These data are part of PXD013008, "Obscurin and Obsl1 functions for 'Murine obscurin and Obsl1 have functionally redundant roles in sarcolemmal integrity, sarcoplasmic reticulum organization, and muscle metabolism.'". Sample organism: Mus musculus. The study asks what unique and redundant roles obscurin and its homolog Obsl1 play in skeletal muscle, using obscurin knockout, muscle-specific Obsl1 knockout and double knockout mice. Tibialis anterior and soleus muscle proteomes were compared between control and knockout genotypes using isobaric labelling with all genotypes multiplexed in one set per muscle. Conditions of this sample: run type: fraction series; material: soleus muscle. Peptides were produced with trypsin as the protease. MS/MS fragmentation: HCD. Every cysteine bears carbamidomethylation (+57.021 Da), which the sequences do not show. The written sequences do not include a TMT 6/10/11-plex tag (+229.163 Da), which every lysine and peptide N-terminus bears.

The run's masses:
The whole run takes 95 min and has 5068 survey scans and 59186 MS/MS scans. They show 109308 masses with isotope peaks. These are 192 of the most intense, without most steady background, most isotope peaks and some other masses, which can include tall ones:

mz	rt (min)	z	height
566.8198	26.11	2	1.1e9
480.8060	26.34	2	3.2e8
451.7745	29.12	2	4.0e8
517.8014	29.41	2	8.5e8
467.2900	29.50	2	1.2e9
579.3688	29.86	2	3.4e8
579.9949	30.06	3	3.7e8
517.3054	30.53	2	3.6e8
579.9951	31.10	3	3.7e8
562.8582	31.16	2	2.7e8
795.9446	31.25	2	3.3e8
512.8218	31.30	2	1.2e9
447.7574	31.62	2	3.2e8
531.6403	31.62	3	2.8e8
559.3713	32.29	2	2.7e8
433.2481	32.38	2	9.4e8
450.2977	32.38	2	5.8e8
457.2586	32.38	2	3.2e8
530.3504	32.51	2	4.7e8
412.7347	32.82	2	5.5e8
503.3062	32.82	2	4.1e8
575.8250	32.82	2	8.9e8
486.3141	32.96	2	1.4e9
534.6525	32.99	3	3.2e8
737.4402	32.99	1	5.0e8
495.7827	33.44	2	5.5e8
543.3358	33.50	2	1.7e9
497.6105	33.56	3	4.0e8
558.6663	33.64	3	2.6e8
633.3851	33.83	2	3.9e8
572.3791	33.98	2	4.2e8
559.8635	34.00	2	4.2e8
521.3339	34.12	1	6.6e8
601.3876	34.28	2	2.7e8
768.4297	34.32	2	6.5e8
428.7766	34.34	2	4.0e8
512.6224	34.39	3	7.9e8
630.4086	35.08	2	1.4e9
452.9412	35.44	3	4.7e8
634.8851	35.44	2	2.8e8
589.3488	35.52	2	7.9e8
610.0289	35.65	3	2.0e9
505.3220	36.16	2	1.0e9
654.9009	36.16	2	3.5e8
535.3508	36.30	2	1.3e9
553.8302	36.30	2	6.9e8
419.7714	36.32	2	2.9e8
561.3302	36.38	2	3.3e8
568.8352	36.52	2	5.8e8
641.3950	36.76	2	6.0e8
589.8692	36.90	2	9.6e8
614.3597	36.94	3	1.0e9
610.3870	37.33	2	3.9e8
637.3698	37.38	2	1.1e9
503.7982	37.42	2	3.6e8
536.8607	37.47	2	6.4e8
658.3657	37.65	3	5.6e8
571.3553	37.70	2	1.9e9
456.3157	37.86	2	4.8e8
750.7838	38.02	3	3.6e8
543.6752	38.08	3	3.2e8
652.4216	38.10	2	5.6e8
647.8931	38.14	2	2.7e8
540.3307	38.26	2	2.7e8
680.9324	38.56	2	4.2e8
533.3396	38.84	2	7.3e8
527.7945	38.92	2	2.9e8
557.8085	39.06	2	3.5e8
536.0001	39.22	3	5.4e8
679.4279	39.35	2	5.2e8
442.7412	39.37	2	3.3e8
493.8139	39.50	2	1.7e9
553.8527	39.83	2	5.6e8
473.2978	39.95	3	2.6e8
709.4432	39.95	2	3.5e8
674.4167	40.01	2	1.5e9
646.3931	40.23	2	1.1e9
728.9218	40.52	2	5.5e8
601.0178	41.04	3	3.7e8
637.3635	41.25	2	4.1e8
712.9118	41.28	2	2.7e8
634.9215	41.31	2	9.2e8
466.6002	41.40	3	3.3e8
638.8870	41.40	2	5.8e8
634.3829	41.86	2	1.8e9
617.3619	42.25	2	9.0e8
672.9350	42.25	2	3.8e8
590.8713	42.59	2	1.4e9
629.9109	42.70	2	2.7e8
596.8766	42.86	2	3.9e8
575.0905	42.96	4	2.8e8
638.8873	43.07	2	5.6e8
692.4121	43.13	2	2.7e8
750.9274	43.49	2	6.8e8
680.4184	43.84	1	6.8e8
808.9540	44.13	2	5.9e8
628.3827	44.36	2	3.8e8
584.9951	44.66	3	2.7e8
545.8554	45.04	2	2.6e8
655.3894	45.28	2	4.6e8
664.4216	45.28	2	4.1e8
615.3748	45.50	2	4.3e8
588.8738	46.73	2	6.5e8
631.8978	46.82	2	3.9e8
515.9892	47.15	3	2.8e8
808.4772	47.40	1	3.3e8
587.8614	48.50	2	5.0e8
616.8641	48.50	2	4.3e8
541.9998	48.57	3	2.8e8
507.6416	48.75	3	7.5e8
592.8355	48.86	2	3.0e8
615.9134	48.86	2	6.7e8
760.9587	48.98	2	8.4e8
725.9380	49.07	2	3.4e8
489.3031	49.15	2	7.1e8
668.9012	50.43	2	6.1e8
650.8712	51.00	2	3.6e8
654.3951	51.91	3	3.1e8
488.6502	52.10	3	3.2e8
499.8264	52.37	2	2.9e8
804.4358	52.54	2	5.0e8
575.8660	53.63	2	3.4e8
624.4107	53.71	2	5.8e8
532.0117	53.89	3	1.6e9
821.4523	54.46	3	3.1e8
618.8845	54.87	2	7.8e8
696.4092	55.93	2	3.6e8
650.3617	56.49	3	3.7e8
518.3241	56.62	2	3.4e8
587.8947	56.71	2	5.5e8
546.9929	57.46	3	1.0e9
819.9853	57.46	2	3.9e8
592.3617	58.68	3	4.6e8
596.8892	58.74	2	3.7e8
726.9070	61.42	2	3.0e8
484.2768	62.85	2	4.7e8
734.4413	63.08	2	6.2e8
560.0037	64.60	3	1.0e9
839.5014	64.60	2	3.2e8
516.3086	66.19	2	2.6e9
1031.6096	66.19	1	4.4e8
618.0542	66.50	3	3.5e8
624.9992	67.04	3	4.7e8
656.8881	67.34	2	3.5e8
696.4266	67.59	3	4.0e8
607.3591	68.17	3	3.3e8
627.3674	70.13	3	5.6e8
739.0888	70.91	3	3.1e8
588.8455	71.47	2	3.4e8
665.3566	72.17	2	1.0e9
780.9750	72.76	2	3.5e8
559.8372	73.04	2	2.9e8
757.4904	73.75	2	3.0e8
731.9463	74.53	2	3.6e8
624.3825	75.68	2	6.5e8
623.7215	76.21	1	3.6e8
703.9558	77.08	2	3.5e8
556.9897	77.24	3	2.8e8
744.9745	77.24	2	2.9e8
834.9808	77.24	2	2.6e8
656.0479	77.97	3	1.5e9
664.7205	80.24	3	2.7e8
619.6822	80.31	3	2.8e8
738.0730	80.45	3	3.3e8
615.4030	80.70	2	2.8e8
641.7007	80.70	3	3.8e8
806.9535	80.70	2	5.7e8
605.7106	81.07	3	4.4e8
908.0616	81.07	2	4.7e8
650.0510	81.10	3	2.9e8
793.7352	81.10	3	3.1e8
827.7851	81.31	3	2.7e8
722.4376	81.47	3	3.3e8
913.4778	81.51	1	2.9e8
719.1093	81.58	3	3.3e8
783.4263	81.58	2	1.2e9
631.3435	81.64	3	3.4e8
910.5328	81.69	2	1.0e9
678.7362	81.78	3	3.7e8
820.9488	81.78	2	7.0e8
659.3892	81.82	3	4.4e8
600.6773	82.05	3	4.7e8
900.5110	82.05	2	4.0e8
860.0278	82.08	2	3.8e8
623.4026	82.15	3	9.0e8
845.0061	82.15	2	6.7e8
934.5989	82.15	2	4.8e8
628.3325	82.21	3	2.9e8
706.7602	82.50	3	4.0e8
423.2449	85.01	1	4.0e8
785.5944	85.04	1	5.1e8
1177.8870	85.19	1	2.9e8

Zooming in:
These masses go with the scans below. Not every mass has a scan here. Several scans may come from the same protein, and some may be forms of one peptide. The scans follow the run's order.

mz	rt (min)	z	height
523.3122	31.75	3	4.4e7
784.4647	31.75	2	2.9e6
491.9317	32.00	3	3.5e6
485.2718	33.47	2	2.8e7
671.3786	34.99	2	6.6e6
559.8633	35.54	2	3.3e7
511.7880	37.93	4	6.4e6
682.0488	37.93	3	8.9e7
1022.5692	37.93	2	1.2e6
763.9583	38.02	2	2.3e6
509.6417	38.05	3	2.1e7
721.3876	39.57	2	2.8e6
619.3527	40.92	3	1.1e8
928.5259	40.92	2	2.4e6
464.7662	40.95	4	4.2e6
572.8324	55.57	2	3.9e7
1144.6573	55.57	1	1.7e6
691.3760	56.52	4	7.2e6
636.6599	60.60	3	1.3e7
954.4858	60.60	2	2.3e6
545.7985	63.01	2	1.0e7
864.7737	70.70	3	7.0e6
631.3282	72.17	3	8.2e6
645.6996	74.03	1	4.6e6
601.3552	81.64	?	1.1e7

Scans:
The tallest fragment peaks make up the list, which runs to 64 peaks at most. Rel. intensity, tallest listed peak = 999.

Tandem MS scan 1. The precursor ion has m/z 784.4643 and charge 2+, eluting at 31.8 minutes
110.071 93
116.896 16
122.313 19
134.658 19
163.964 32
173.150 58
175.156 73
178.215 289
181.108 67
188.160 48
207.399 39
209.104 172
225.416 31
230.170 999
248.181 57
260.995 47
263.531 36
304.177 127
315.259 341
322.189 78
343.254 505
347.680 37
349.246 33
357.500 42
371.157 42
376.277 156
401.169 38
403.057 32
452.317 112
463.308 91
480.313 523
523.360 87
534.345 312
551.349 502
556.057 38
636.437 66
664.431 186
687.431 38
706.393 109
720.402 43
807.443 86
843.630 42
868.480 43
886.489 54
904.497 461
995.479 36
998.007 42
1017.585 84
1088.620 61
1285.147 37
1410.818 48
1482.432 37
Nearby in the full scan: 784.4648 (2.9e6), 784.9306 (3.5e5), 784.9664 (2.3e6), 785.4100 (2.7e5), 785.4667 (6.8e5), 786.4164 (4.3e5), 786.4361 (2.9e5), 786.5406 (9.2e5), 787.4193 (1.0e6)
Fragment assignments: y1 = 376.28, y2 = 463.31, y3 = 534.35, y5 = 706.39, y6 = 807.44, y7 = 904.50, y8 = 1017.59, y9 = 1088.62, b1 = 343.25, b2 = 480.31, b3 = 551.35, b4 = 664.43, y7-H2O = 886.49, a1 = 315.26, a2 = 452.32, a3 = 523.36, a4 = 636.44, int. HA-CO = 181.11, int. HA = 209.10, int. HAL = 322.19, int. PTGD = 371.16, immonium H = 110.07, whole tag = 230.17
Leading candidate: IHALPTGDASK
Posterior probability: 99%
Protein: Filamin-C (Flnc, Q8VHX6)

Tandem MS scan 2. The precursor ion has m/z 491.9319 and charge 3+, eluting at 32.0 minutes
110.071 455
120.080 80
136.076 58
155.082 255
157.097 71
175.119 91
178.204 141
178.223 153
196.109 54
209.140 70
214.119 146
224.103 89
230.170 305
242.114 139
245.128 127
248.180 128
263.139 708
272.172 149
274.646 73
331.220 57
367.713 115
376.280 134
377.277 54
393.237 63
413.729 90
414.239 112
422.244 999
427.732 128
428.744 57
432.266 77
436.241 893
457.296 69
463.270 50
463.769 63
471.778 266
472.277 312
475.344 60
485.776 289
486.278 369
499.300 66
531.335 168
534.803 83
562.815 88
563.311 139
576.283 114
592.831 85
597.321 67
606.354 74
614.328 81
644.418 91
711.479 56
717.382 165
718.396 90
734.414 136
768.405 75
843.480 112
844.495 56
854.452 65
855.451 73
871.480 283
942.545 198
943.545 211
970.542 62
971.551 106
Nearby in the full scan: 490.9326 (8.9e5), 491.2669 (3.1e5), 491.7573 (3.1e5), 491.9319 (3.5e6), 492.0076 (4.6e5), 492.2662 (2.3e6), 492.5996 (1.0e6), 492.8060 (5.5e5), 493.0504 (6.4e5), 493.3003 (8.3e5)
Fragment assignments: y2 = 263.14, b1 = 393.24, b3 = 606.35, b4 = 734.41, b4 2+ = 367.71, b5 = 871.48, b5 2+ = 436.24, b6 = 970.54, b6 2+ = 485.78, b8 2+ = 562.82, y2-H2O = 245.13, b4-NH3 = 717.38, b5-NH3 = 854.45, b5-NH3 2+ = 427.73, b9-H2O 2+ = 597.32, a5 = 843.48, a6 = 942.55, int. PGS-H2O = 224.10, int. PGS = 242.11, immonium H = 110.07, immonium F = 120.08, immonium Y = 136.08, whole tag = 230.17, a6 13C = 943.55
Leading candidate: YRGQHVPGSPF
Posterior probability: 99%
Protein: Filamin-C (Flnc, Q8VHX6)

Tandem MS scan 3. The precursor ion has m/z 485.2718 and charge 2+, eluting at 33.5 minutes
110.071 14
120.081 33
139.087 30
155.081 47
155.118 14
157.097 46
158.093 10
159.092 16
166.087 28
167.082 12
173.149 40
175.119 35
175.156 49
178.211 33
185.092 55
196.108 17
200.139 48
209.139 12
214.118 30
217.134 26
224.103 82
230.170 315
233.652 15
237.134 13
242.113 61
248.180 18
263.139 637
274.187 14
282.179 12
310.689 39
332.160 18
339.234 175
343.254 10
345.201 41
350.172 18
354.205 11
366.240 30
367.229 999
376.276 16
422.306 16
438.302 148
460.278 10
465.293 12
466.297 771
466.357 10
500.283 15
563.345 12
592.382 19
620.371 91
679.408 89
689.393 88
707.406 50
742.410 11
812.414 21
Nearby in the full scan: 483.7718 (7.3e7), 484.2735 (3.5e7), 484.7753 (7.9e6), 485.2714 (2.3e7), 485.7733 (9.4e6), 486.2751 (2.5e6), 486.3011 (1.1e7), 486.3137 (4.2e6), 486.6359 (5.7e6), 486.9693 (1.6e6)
Relative to scan 2, this peptide measures about 504.24 Da lighter. Recurring here: that scan's y2. Shifted by that mass, divided by the ion's charge: that scan's b5 to 367.23 (b1 here), b6 to 466.30 (b2 here), b8 2+ to 310.69 (b4 2+ here).
Fragment assignments: y1 = 166.09, y2 = 263.14, y3 = 350.17, b1 = 367.23, b2 = 466.30, b3 = 563.35, b4 = 620.37, b4 2+ = 310.69, b5 = 707.41, b5 2+ = 354.21, y3-H2O = 332.16, b5-H2O = 689.39, b5-H2O 2+ = 345.20, a1 = 339.23, a2 = 438.30, a5 = 679.41, int. PG = 155.08, int. SP-CO = 157.10, int. SP-H2O = 167.08, int. SP = 185.09, int. PGS-H2O = 224.10, int. PGS = 242.11, immonium H = 110.07, immonium F = 120.08, whole tag = 230.17
Leading candidate: HVPGSPF
Posterior probability: 98%
Protein: Filamin-C (Flnc, Q8VHX6) (or a close relative)

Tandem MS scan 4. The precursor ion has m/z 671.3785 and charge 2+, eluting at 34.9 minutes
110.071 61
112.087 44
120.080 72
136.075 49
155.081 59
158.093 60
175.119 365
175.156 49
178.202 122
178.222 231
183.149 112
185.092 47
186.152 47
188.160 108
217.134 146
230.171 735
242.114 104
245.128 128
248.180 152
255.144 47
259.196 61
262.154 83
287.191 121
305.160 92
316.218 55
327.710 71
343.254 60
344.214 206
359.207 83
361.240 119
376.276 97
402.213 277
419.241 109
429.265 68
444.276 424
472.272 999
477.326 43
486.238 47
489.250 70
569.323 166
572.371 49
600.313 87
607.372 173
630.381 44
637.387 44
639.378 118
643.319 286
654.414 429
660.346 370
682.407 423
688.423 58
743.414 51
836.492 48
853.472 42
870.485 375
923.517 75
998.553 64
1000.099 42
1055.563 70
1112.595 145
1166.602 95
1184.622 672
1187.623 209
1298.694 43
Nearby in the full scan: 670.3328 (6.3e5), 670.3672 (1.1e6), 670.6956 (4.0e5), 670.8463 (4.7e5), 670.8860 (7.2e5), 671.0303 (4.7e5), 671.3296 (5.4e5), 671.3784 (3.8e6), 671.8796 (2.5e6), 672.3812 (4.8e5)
Fragment assignments: y1 = 175.12, y3 = 419.24, y6 = 660.35, y8 = 870.49, y9 = 998.55, y10 = 1055.56, b1 = 287.19, b2 = 344.21, b3 = 472.27, b4 = 569.32, b5 = 682.41, b7 = 836.49, b8 = 923.52, y1-NH3 = 158.09, y2-NH3 = 305.16, y3-NH3 = 402.21, y4-NH3 = 489.25, y6-NH3 = 643.32, a1 = 259.20, a2 = 316.22, a3 = 444.28, a5 = 654.41, int. PG = 155.08, int. SP = 185.09, int. PF-CO = 217.13, int. PGS = 242.11, int. PF = 245.13, int. PGSPF = 486.24, immonium R-NH3 = 112.09, immonium F = 120.08, whole tag = 230.17
Leading candidate: GGQPIPGSPFR
Posterior probability: 99%
Protein: Filamin-C (Flnc, Q8VHX6)

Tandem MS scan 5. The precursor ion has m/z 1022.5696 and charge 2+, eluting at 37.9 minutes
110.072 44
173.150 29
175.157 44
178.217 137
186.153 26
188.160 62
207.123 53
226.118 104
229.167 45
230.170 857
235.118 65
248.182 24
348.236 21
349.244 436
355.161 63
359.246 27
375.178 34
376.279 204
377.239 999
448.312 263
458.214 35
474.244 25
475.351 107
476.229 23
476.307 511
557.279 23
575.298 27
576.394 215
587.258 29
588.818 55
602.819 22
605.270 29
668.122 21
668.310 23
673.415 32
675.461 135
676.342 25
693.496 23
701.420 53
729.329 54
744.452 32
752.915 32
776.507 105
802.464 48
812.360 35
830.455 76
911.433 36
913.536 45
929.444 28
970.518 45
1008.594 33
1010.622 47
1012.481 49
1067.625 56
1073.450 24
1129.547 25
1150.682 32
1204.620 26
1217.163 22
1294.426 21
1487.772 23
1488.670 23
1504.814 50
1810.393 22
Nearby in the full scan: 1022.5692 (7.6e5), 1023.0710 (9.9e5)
Fragment assignments: y1 = 376.28, y2 = 475.35, y3 = 576.39, y4 = 675.46, y5 = 776.51, y7 = 1010.62, b1 = 377.24, b2 = 476.31, b4 = 701.42, b5 = 830.46, y1-NH3 = 359.25, y9-CH4SO = 1150.68, b7-CH4SO = 970.52, b10-H2O 2+ = 676.34, a1 = 349.24, a2 = 448.31, a5 = 802.46, int. PH-CO = 207.12, int. PQ = 226.12, int. PH = 235.12, int. PQE = 355.16, immonium H = 110.07, whole tag = 230.17
Leading candidate: FVPQEM[Oxidation]GPHTVTVK
Posterior probability: 99%
Protein: Filamin-C (Flnc, Q8VHX6)

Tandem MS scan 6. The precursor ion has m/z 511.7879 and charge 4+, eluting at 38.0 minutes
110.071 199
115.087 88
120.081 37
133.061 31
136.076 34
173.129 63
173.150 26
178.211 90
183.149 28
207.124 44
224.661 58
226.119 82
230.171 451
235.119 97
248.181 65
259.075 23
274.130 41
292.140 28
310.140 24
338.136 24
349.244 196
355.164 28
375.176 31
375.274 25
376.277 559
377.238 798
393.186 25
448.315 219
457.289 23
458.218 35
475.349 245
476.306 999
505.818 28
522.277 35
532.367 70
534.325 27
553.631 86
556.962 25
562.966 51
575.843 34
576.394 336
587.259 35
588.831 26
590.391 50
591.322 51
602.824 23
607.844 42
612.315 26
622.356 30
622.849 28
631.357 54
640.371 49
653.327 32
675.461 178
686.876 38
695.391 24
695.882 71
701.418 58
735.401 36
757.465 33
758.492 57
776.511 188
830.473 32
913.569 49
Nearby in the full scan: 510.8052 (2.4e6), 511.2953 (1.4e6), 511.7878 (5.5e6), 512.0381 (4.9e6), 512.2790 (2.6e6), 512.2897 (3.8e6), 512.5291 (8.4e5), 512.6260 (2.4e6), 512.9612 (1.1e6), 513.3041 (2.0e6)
Same neutral mass as scan 5, in a different charge state and at about the same time. The peaks in common include that scan's b2, b4, b5, y1, y2, y3, y4 and y5.
Fragment assignments: y1 = 376.28, y2 = 475.35, y3 = 576.39, y4 = 675.46, y5 = 776.51, y6 = 913.57, y6 2+ = 457.29, y7 2+ = 505.82, y8 2+ = 534.33, y9 2+ = 607.84, b1 = 377.24, b2 = 476.31, b4 = 701.42, b5 = 830.47, y5-H2O = 758.49, y9-CH4SO 2+ = 575.84, a1 = 349.24, a2 = 448.32, int. PH-CO = 207.12, int. PQ = 226.12, int. PH = 235.12, int. GPH = 292.14, int. PQE = 355.16, immonium H = 110.07, immonium F = 120.08, whole tag = 230.17
Leading candidate: FVPQEM[Oxidation]GPHTVTVK
Posterior probability: 99%
Protein: Filamin-C (Flnc, Q8VHX6)

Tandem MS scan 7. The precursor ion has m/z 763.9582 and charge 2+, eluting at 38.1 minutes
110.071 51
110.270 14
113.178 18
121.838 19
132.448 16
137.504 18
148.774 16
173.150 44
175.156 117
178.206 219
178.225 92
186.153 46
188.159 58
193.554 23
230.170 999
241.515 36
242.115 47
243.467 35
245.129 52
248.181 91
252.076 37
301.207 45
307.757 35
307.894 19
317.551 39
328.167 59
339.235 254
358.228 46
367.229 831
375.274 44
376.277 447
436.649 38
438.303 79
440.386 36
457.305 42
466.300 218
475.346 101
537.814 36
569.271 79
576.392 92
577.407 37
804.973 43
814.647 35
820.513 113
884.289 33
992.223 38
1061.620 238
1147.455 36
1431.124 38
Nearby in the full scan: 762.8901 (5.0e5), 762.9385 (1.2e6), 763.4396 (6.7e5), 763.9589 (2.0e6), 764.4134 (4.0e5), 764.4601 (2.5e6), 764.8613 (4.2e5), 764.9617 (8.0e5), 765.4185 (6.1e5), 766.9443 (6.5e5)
Relative to scan 3, the neutral mass is about 557.37 Da heavier. The peaks in common include that scan's b1 and b2. Moved by the same mass: scan 3's y2 to 820.51 (y5 here).
Fragment assignments: y1 = 376.28, y2 = 475.35, y3 = 576.39, y5 = 820.51, y8 = 1061.62, b1 = 367.23, b2 = 466.30, a1 = 339.24, a2 = 438.30, int. PGS = 242.12, int. PF = 245.13, immonium H = 110.07, whole tag = 230.17
Leading candidate: HVPGSPFTVK
Posterior probability: 99%
Protein: Filamin-C (Flnc, Q8VHX6) (or a close relative)

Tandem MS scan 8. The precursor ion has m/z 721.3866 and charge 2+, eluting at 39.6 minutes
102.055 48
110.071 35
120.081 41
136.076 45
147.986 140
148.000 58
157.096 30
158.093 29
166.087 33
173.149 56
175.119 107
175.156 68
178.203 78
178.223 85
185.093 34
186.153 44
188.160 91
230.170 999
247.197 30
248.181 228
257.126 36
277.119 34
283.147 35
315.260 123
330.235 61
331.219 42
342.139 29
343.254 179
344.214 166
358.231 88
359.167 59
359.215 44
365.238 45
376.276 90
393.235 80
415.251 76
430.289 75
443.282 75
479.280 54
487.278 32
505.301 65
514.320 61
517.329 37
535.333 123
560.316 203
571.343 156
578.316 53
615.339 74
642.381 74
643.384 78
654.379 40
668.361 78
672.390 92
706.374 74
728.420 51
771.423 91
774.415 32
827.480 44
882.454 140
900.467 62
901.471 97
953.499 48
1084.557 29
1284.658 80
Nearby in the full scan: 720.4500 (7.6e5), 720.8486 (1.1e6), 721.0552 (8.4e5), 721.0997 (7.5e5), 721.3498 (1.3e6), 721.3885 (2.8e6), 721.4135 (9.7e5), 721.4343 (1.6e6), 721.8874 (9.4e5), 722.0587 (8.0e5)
Fragment assignments: y1 = 175.12, y5 = 560.32, y7 = 774.42, y9 = 1084.56, b1 = 358.23, b2 = 505.30, b3 = 668.36, b5 = 882.45, b6 = 953.50, y1-NH3 = 158.09, y3-NH3 = 359.17, a1 = 330.24, immonium F = 120.08, immonium Y = 136.08, whole tag = 230.17
Leading candidate: QFYVDAINSR
Posterior probability: 99%
Protein: Filamin-C (Flnc, Q8VHX6)

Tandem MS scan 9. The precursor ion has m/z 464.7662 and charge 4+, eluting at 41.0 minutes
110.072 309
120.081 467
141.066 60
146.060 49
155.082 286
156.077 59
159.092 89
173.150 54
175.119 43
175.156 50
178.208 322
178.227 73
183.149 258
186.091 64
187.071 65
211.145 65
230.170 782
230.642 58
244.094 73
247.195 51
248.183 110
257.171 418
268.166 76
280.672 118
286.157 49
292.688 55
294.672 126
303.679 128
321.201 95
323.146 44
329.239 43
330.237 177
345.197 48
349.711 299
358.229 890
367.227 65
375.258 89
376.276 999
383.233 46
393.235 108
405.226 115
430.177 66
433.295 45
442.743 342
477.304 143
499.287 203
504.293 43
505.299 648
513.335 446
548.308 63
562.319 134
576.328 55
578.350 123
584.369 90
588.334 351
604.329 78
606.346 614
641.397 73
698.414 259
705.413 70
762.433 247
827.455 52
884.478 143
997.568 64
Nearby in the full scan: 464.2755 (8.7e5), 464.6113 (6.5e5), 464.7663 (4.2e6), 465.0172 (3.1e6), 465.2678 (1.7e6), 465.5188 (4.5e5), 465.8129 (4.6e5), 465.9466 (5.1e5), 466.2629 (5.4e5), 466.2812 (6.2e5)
Fragment assignments: y1 = 376.28, y2 = 513.34, y2 2+ = 257.17, y3 = 584.37, y3 2+ = 292.69, y4 = 641.40, y4 2+ = 321.20, y5 = 698.41, y5 2+ = 349.71, y6 = 827.46, y7 = 884.48, y7 2+ = 442.74, y8 = 997.57, y8 2+ = 499.29, y10 2+ = 576.33, b1 = 358.23, b2 = 505.30, b3 = 606.35, b4 = 705.41, b5 = 762.43, y6-H2O 2+ = 405.23, b3-H2O = 588.33, a1 = 330.24, a2 = 477.30, a3 = 578.35, int. GP = 155.08, int. PL-CO = 183.15, int. GE = 187.07, int. PL = 211.15, int. GEG = 244.09, int. GPL = 268.17, int. GGAH = 323.15, immonium H = 110.07, immonium F = 120.08, whole tag = 230.17
Leading candidate: QFTVGPLGEGGAHK
Posterior probability: 99%
Protein: Filamin-C (Flnc, Q8VHX6) (or a close relative)

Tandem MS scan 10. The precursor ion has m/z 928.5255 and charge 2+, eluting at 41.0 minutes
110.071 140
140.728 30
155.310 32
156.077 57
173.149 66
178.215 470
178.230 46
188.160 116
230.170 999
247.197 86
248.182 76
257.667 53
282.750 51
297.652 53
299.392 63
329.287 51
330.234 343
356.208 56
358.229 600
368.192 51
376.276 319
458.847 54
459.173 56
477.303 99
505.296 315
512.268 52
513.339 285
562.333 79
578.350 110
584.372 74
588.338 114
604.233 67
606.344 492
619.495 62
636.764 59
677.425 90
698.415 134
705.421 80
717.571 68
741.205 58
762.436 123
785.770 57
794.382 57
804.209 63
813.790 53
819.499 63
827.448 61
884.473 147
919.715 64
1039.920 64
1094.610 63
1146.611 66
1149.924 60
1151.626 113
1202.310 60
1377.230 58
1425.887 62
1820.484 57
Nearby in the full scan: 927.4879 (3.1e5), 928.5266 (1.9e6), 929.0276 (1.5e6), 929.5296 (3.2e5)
Same neutral mass as scan 9, at another charge and at about the same time. Recurring here: scan 9's b4, b5, y1, y2, y3, y5, y6 and y7.
Fragment assignments: y1 = 376.28, y2 = 513.34, y3 = 584.37, y5 = 698.42, y6 = 827.45, y7 = 884.47, y9 = 1094.61, y10 = 1151.63, b1 = 358.23, b2 = 505.30, b3 = 606.34, b4 = 705.42, b5 = 762.44, b3-H2O = 588.34, a1 = 330.23, a2 = 477.30, a3 = 578.35, immonium H = 110.07, whole tag = 230.17
Leading candidate: QFTVGPLGEGGAHK
Posterior probability: 99%
Protein: Filamin-C (Flnc, Q8VHX6) (or a close relative)

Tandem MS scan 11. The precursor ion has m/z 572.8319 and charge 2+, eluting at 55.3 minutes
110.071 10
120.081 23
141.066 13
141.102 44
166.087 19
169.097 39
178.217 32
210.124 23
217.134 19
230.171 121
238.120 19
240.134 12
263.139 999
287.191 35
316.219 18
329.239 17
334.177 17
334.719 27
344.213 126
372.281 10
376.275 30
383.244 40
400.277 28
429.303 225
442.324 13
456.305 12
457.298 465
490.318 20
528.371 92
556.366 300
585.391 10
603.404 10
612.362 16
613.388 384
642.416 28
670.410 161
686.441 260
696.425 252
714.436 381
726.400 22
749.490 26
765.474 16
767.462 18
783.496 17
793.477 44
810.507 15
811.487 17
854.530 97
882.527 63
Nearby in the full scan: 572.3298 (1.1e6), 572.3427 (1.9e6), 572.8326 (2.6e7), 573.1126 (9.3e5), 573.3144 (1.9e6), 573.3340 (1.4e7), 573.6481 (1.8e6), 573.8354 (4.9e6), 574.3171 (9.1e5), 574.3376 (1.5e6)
Fragment assignments: y1 = 166.09, y2 = 263.14, y3 = 334.18, b1 = 287.19, b2 = 344.21, b3 = 457.30, b4 = 556.37, b5 = 613.39, b6 = 714.44, b7 = 811.49, b8 = 882.53, b6-H2O = 696.43, b7-H2O = 793.48, a2 = 316.22, a3 = 429.30, a4 = 528.37, a5 = 585.39, a6 = 686.44, a7 = 783.50, a8 = 854.53, int. PA-CO = 141.10, int. PA = 169.10, immonium F = 120.08, whole tag = 230.17
Leading candidate: GGLVGTPAPF
Posterior probability: 99%
Protein: Filamin-C (Flnc, Q8VHX6)

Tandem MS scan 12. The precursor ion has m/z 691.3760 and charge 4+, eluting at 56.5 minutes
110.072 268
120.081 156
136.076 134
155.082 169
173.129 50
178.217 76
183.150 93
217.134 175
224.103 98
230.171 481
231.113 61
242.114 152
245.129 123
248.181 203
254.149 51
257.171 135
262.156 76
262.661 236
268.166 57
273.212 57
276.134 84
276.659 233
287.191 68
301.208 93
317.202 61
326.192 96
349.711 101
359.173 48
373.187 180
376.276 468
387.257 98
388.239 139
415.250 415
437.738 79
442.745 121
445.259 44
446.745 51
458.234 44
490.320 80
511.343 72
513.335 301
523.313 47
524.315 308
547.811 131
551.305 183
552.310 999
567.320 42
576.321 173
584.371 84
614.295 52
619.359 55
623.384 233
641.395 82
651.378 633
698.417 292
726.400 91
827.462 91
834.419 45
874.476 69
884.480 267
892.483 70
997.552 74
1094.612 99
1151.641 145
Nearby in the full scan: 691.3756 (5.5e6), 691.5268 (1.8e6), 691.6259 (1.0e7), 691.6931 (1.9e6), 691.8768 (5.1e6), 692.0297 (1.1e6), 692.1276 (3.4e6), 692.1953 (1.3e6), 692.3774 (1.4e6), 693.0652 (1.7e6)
Compared with scan 10, the neutral mass is about 906.44 Da heavier. The peaks in common include scan 10's y1, y2, y3, y5, y6, y7, y9 and y10.
Fragment assignments: y1 = 376.28, y2 = 513.34, y2 2+ = 257.17, y3 = 584.37, y4 = 641.40, y5 = 698.42, y5 2+ = 349.71, y6 = 827.46, y7 = 884.48, y7 2+ = 442.75, y9 = 1094.61, y9 2+ = 547.81, y10 = 1151.64, y10 2+ = 576.32, b1 = 287.19, b2 = 415.25, b3 = 552.31, b3 2+ = 276.66, b4 = 651.38, b4 2+ = 326.19, b7 = 892.48, b7 2+ = 446.75, y4-H2O = 623.38, y10-H2O 2+ = 567.32, b7-H2O = 874.48, b7-H2O 2+ = 437.74, a2 = 387.26, a3 = 524.32, int. PG = 155.08, int. PF-CO = 217.13, int. PGS-H2O = 224.10, int. PGS = 242.11, int. PF = 245.13, int. VPG = 254.15, int. GPL = 268.17, int. FQ = 276.13, int. PFQ = 373.19, int. PGSPFQ = 614.30, immonium H = 110.07, immonium F = 120.08, whole tag = 230.17
Leading candidate: GQHVPGSPFQFTVGPLGEGGAHK
Posterior probability: 99%
Protein: Filamin-C (Flnc, Q8VHX6) (or a close relative)

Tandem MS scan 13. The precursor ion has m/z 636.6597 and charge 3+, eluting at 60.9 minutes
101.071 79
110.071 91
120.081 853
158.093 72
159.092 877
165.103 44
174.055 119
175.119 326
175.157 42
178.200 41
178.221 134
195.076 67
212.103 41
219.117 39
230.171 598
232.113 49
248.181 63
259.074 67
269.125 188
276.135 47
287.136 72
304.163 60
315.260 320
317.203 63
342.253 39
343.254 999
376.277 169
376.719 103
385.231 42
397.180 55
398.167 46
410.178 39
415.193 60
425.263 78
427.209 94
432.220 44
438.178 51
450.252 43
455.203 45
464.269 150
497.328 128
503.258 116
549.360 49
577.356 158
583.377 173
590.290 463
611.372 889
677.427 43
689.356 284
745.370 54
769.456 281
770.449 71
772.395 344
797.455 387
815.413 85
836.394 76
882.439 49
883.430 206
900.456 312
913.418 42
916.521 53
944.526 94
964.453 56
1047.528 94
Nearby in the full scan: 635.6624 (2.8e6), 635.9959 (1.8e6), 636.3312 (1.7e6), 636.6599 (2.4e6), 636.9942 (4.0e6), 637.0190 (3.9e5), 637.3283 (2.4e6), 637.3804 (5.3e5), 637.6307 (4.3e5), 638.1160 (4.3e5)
Fragment assignments: y1 = 175.12, y2 = 304.16, y3 = 432.22, y4 = 503.26, y5 = 590.29, y6 = 689.36, y7 = 836.39, y8 = 964.45, b1 = 343.25, b3 = 497.33, b4 = 611.37, b5 = 797.46, b6 = 944.53, y1-NH3 = 158.09, y2-NH3 = 287.14, y3-NH3 = 415.19, y7-CH4SO = 772.40, y8-CH4SO = 900.46, y9-CH4SO = 1047.53, a1 = 315.26, a4 = 583.38, a5 = 769.46, a6 = 916.52, int. PGN = 269.13, int. FQ = 276.14, int. PGNW = 455.20, immonium Q = 101.07, immonium F = 120.08, immonium W = 159.09, whole tag = 230.17
Leading candidate: IPGNWFQM[Oxidation]VSAQER
Posterior probability: 99%
Protein: Filamin-C (Flnc, Q8VHX6)

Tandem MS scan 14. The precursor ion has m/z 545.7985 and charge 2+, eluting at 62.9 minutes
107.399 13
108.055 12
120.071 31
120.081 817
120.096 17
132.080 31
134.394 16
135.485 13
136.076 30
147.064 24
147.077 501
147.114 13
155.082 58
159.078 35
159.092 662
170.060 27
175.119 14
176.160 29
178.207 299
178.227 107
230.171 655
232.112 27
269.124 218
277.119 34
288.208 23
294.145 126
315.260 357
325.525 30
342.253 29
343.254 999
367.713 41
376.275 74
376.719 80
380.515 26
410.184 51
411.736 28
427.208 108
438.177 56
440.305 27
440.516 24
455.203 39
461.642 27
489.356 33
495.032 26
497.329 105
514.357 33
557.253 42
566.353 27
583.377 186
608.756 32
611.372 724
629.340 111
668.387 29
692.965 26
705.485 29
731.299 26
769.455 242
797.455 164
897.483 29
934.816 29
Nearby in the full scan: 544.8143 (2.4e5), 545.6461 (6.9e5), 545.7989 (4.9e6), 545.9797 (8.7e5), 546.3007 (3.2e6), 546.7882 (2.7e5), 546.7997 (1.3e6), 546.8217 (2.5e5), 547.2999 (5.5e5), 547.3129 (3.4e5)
Compared with scan 13, the neutral mass is about 817.37 Da lighter. Recurring here: that scan's b1, b3, b4 and b5. Moved by the same mass: scan 13's y8 to 147.08 (y1 here).
Fragment assignments: y1 = 147.08, y2 = 294.15, b1 = 343.25, b2 = 440.31, b3 = 497.33, b4 = 611.37, b5 = 797.46, y2-NH3 = 277.12, a1 = 315.26, a4 = 583.38, a5 = 769.46, int. PG = 155.08, int. PGN = 269.12, int. PGNW = 455.20, immonium F = 120.08, immonium W = 159.09, whole tag = 230.17
Leading candidate: IPGNWFQ
Posterior probability: 95%
Protein: Filamin-C (Flnc, Q8VHX6)

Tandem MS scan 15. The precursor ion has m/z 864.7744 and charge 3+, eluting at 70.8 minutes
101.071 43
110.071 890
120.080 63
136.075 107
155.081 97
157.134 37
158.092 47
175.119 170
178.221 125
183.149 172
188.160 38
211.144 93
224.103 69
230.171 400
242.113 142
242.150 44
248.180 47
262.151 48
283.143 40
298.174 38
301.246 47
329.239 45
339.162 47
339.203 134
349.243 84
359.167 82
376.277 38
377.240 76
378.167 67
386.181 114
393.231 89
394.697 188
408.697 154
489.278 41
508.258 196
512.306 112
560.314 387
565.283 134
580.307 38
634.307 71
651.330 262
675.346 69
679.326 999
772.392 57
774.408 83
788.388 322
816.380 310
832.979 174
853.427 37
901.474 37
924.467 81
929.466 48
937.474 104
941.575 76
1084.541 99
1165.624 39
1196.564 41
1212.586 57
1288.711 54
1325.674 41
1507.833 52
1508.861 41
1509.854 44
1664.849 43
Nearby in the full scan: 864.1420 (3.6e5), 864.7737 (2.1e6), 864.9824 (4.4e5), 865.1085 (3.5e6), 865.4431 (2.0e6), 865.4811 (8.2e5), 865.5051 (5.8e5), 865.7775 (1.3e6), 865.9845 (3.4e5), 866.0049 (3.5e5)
Relative to scan 8, this peptide measures about 1150.54 Da heavier. The peaks in common include that scan's y1, y5, y7 and y9.
Fragment assignments: y1 = 175.12, y2 = 262.15, y4 = 489.28, y5 = 560.31, y6 = 675.35, y7 = 774.41, y8 = 937.47, y9 = 1084.54, y10 = 1212.59, y11 = 1325.67, b1 = 393.23, b2 = 508.26, b3 = 565.28, b4 = 679.33, b5 = 816.38, b5 2+ = 408.70, b6 = 929.47, b10 2+ = 634.31, y1-NH3 = 158.09, y3-NH3 = 359.17, a4 = 651.33, a5 = 788.39, a6 = 901.47, int. PG = 155.08, int. IP-CO = 183.15, int. IP = 211.14, int. PGS-H2O = 224.10, int. PGS = 242.11, int. LQ = 242.15, int. SPL = 298.17, int. PLQ = 339.20, int. YVD = 378.17, int. PGSPLQ = 580.31, immonium Q = 101.07, immonium H = 110.07, immonium F = 120.08, immonium Y = 136.08, whole tag = 230.17
Leading candidate: YDGNHIPGSPLQFYVDAINSR
Posterior probability: 99%
Protein: Filamin-C (Flnc, Q8VHX6)

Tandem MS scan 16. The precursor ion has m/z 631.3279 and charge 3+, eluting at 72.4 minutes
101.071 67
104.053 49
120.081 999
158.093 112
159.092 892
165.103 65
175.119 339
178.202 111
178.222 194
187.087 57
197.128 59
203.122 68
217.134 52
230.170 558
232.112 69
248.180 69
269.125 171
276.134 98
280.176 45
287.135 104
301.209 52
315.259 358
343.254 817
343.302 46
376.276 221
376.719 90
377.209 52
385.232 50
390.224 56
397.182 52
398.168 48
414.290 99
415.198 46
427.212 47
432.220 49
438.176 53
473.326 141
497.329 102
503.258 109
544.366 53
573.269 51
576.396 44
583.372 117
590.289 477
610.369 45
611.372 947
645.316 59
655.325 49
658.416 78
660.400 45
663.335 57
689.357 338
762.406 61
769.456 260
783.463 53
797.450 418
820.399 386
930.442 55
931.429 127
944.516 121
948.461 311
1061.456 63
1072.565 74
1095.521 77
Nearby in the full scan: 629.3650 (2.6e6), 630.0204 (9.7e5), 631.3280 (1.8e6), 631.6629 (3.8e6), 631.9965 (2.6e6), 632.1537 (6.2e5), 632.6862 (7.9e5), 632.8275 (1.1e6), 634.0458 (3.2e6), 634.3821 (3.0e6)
Compared with scan 13, this peptide measures about 16.00 Da lighter. The peaks in common include that scan's b4, b5, b6, y1, y3, y4, y5 and y6. Moved by the same mass: that scan's y7 to 820.40, y8 to 948.46.
Fragment assignments: y1 = 175.12, y3 = 432.22, y4 = 503.26, y5 = 590.29, y6 = 689.36, y7 = 820.40, y8 = 948.46, y9 = 1095.52, b1 = 343.25, b3 = 497.33, b4 = 611.37, b5 = 797.45, b6 = 944.52, y1-NH3 = 158.09, y2-NH3 = 287.14, y3-NH3 = 415.20, y5-NH3 = 573.27, y8-H2O = 930.44, y8-NH3 = 931.43, a1 = 315.26, a4 = 583.37, a5 = 769.46, int. PGN = 269.13, int. FQ = 276.13, immonium Q = 101.07, immonium M = 104.05, immonium F = 120.08, immonium W = 159.09, whole tag = 230.17
Leading candidate: IPGNWFQMVSAQER
Posterior probability: 99%
Protein: Filamin-C (Flnc, Q8VHX6)

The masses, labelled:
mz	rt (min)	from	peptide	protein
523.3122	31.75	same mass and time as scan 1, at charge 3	IHALPTGDASK	Flnc
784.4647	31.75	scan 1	IHALPTGDASK	Flnc
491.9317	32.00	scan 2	YRGQHVPGSPF	Flnc
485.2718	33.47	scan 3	HVPGSPF	Flnc (or a close relative)
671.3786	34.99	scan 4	GGQPIPGSPFR	Flnc
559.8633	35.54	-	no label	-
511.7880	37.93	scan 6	FVPQEM[Oxidation]GPHTVTVK	Flnc
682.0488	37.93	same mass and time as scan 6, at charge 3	FVPQEM[Oxidation]GPHTVTVK	Flnc
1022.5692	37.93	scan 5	FVPQEM[Oxidation]GPHTVTVK	Flnc
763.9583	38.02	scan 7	HVPGSPFTVK	Flnc (or a close relative)
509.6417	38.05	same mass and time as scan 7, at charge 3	HVPGSPFTVK	Flnc (or a close relative)
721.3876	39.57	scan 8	QFYVDAINSR	Flnc
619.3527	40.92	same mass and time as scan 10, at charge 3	QFTVGPLGEGGAHK	Flnc (or a close relative)
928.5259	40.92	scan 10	QFTVGPLGEGGAHK	Flnc (or a close relative)
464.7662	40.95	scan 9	QFTVGPLGEGGAHK	Flnc (or a close relative)
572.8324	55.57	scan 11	GGLVGTPAPF	Flnc
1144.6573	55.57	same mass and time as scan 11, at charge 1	GGLVGTPAPF	Flnc
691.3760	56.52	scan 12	GQHVPGSPFQFTVGPLGEGGAHK	Flnc (or a close relative)
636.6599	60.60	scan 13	IPGNWFQM[Oxidation]VSAQER	Flnc
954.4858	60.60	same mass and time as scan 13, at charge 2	IPGNWFQM[Oxidation]VSAQER	Flnc
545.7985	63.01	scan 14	IPGNWFQ	Flnc
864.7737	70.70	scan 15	YDGNHIPGSPLQFYVDAINSR	Flnc
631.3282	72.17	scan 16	IPGNWFQMVSAQER	Flnc
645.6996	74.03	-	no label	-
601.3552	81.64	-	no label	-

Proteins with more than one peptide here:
- Scans 1, 2, 3, 4, 5, 6, 7, 8, 9, 10, 11, 12, 13, 14, 15 and 16: 13 peptides of Filamin-C (Flnc, Q8VHX6). These scans cover residues 1075-1084, 1425-1435, 1629-1639, 1841-1861, 2119-2128, 2161-2174 and 2279-2317 of its 2726 residues. 4 of the peptides could also come from a close relative.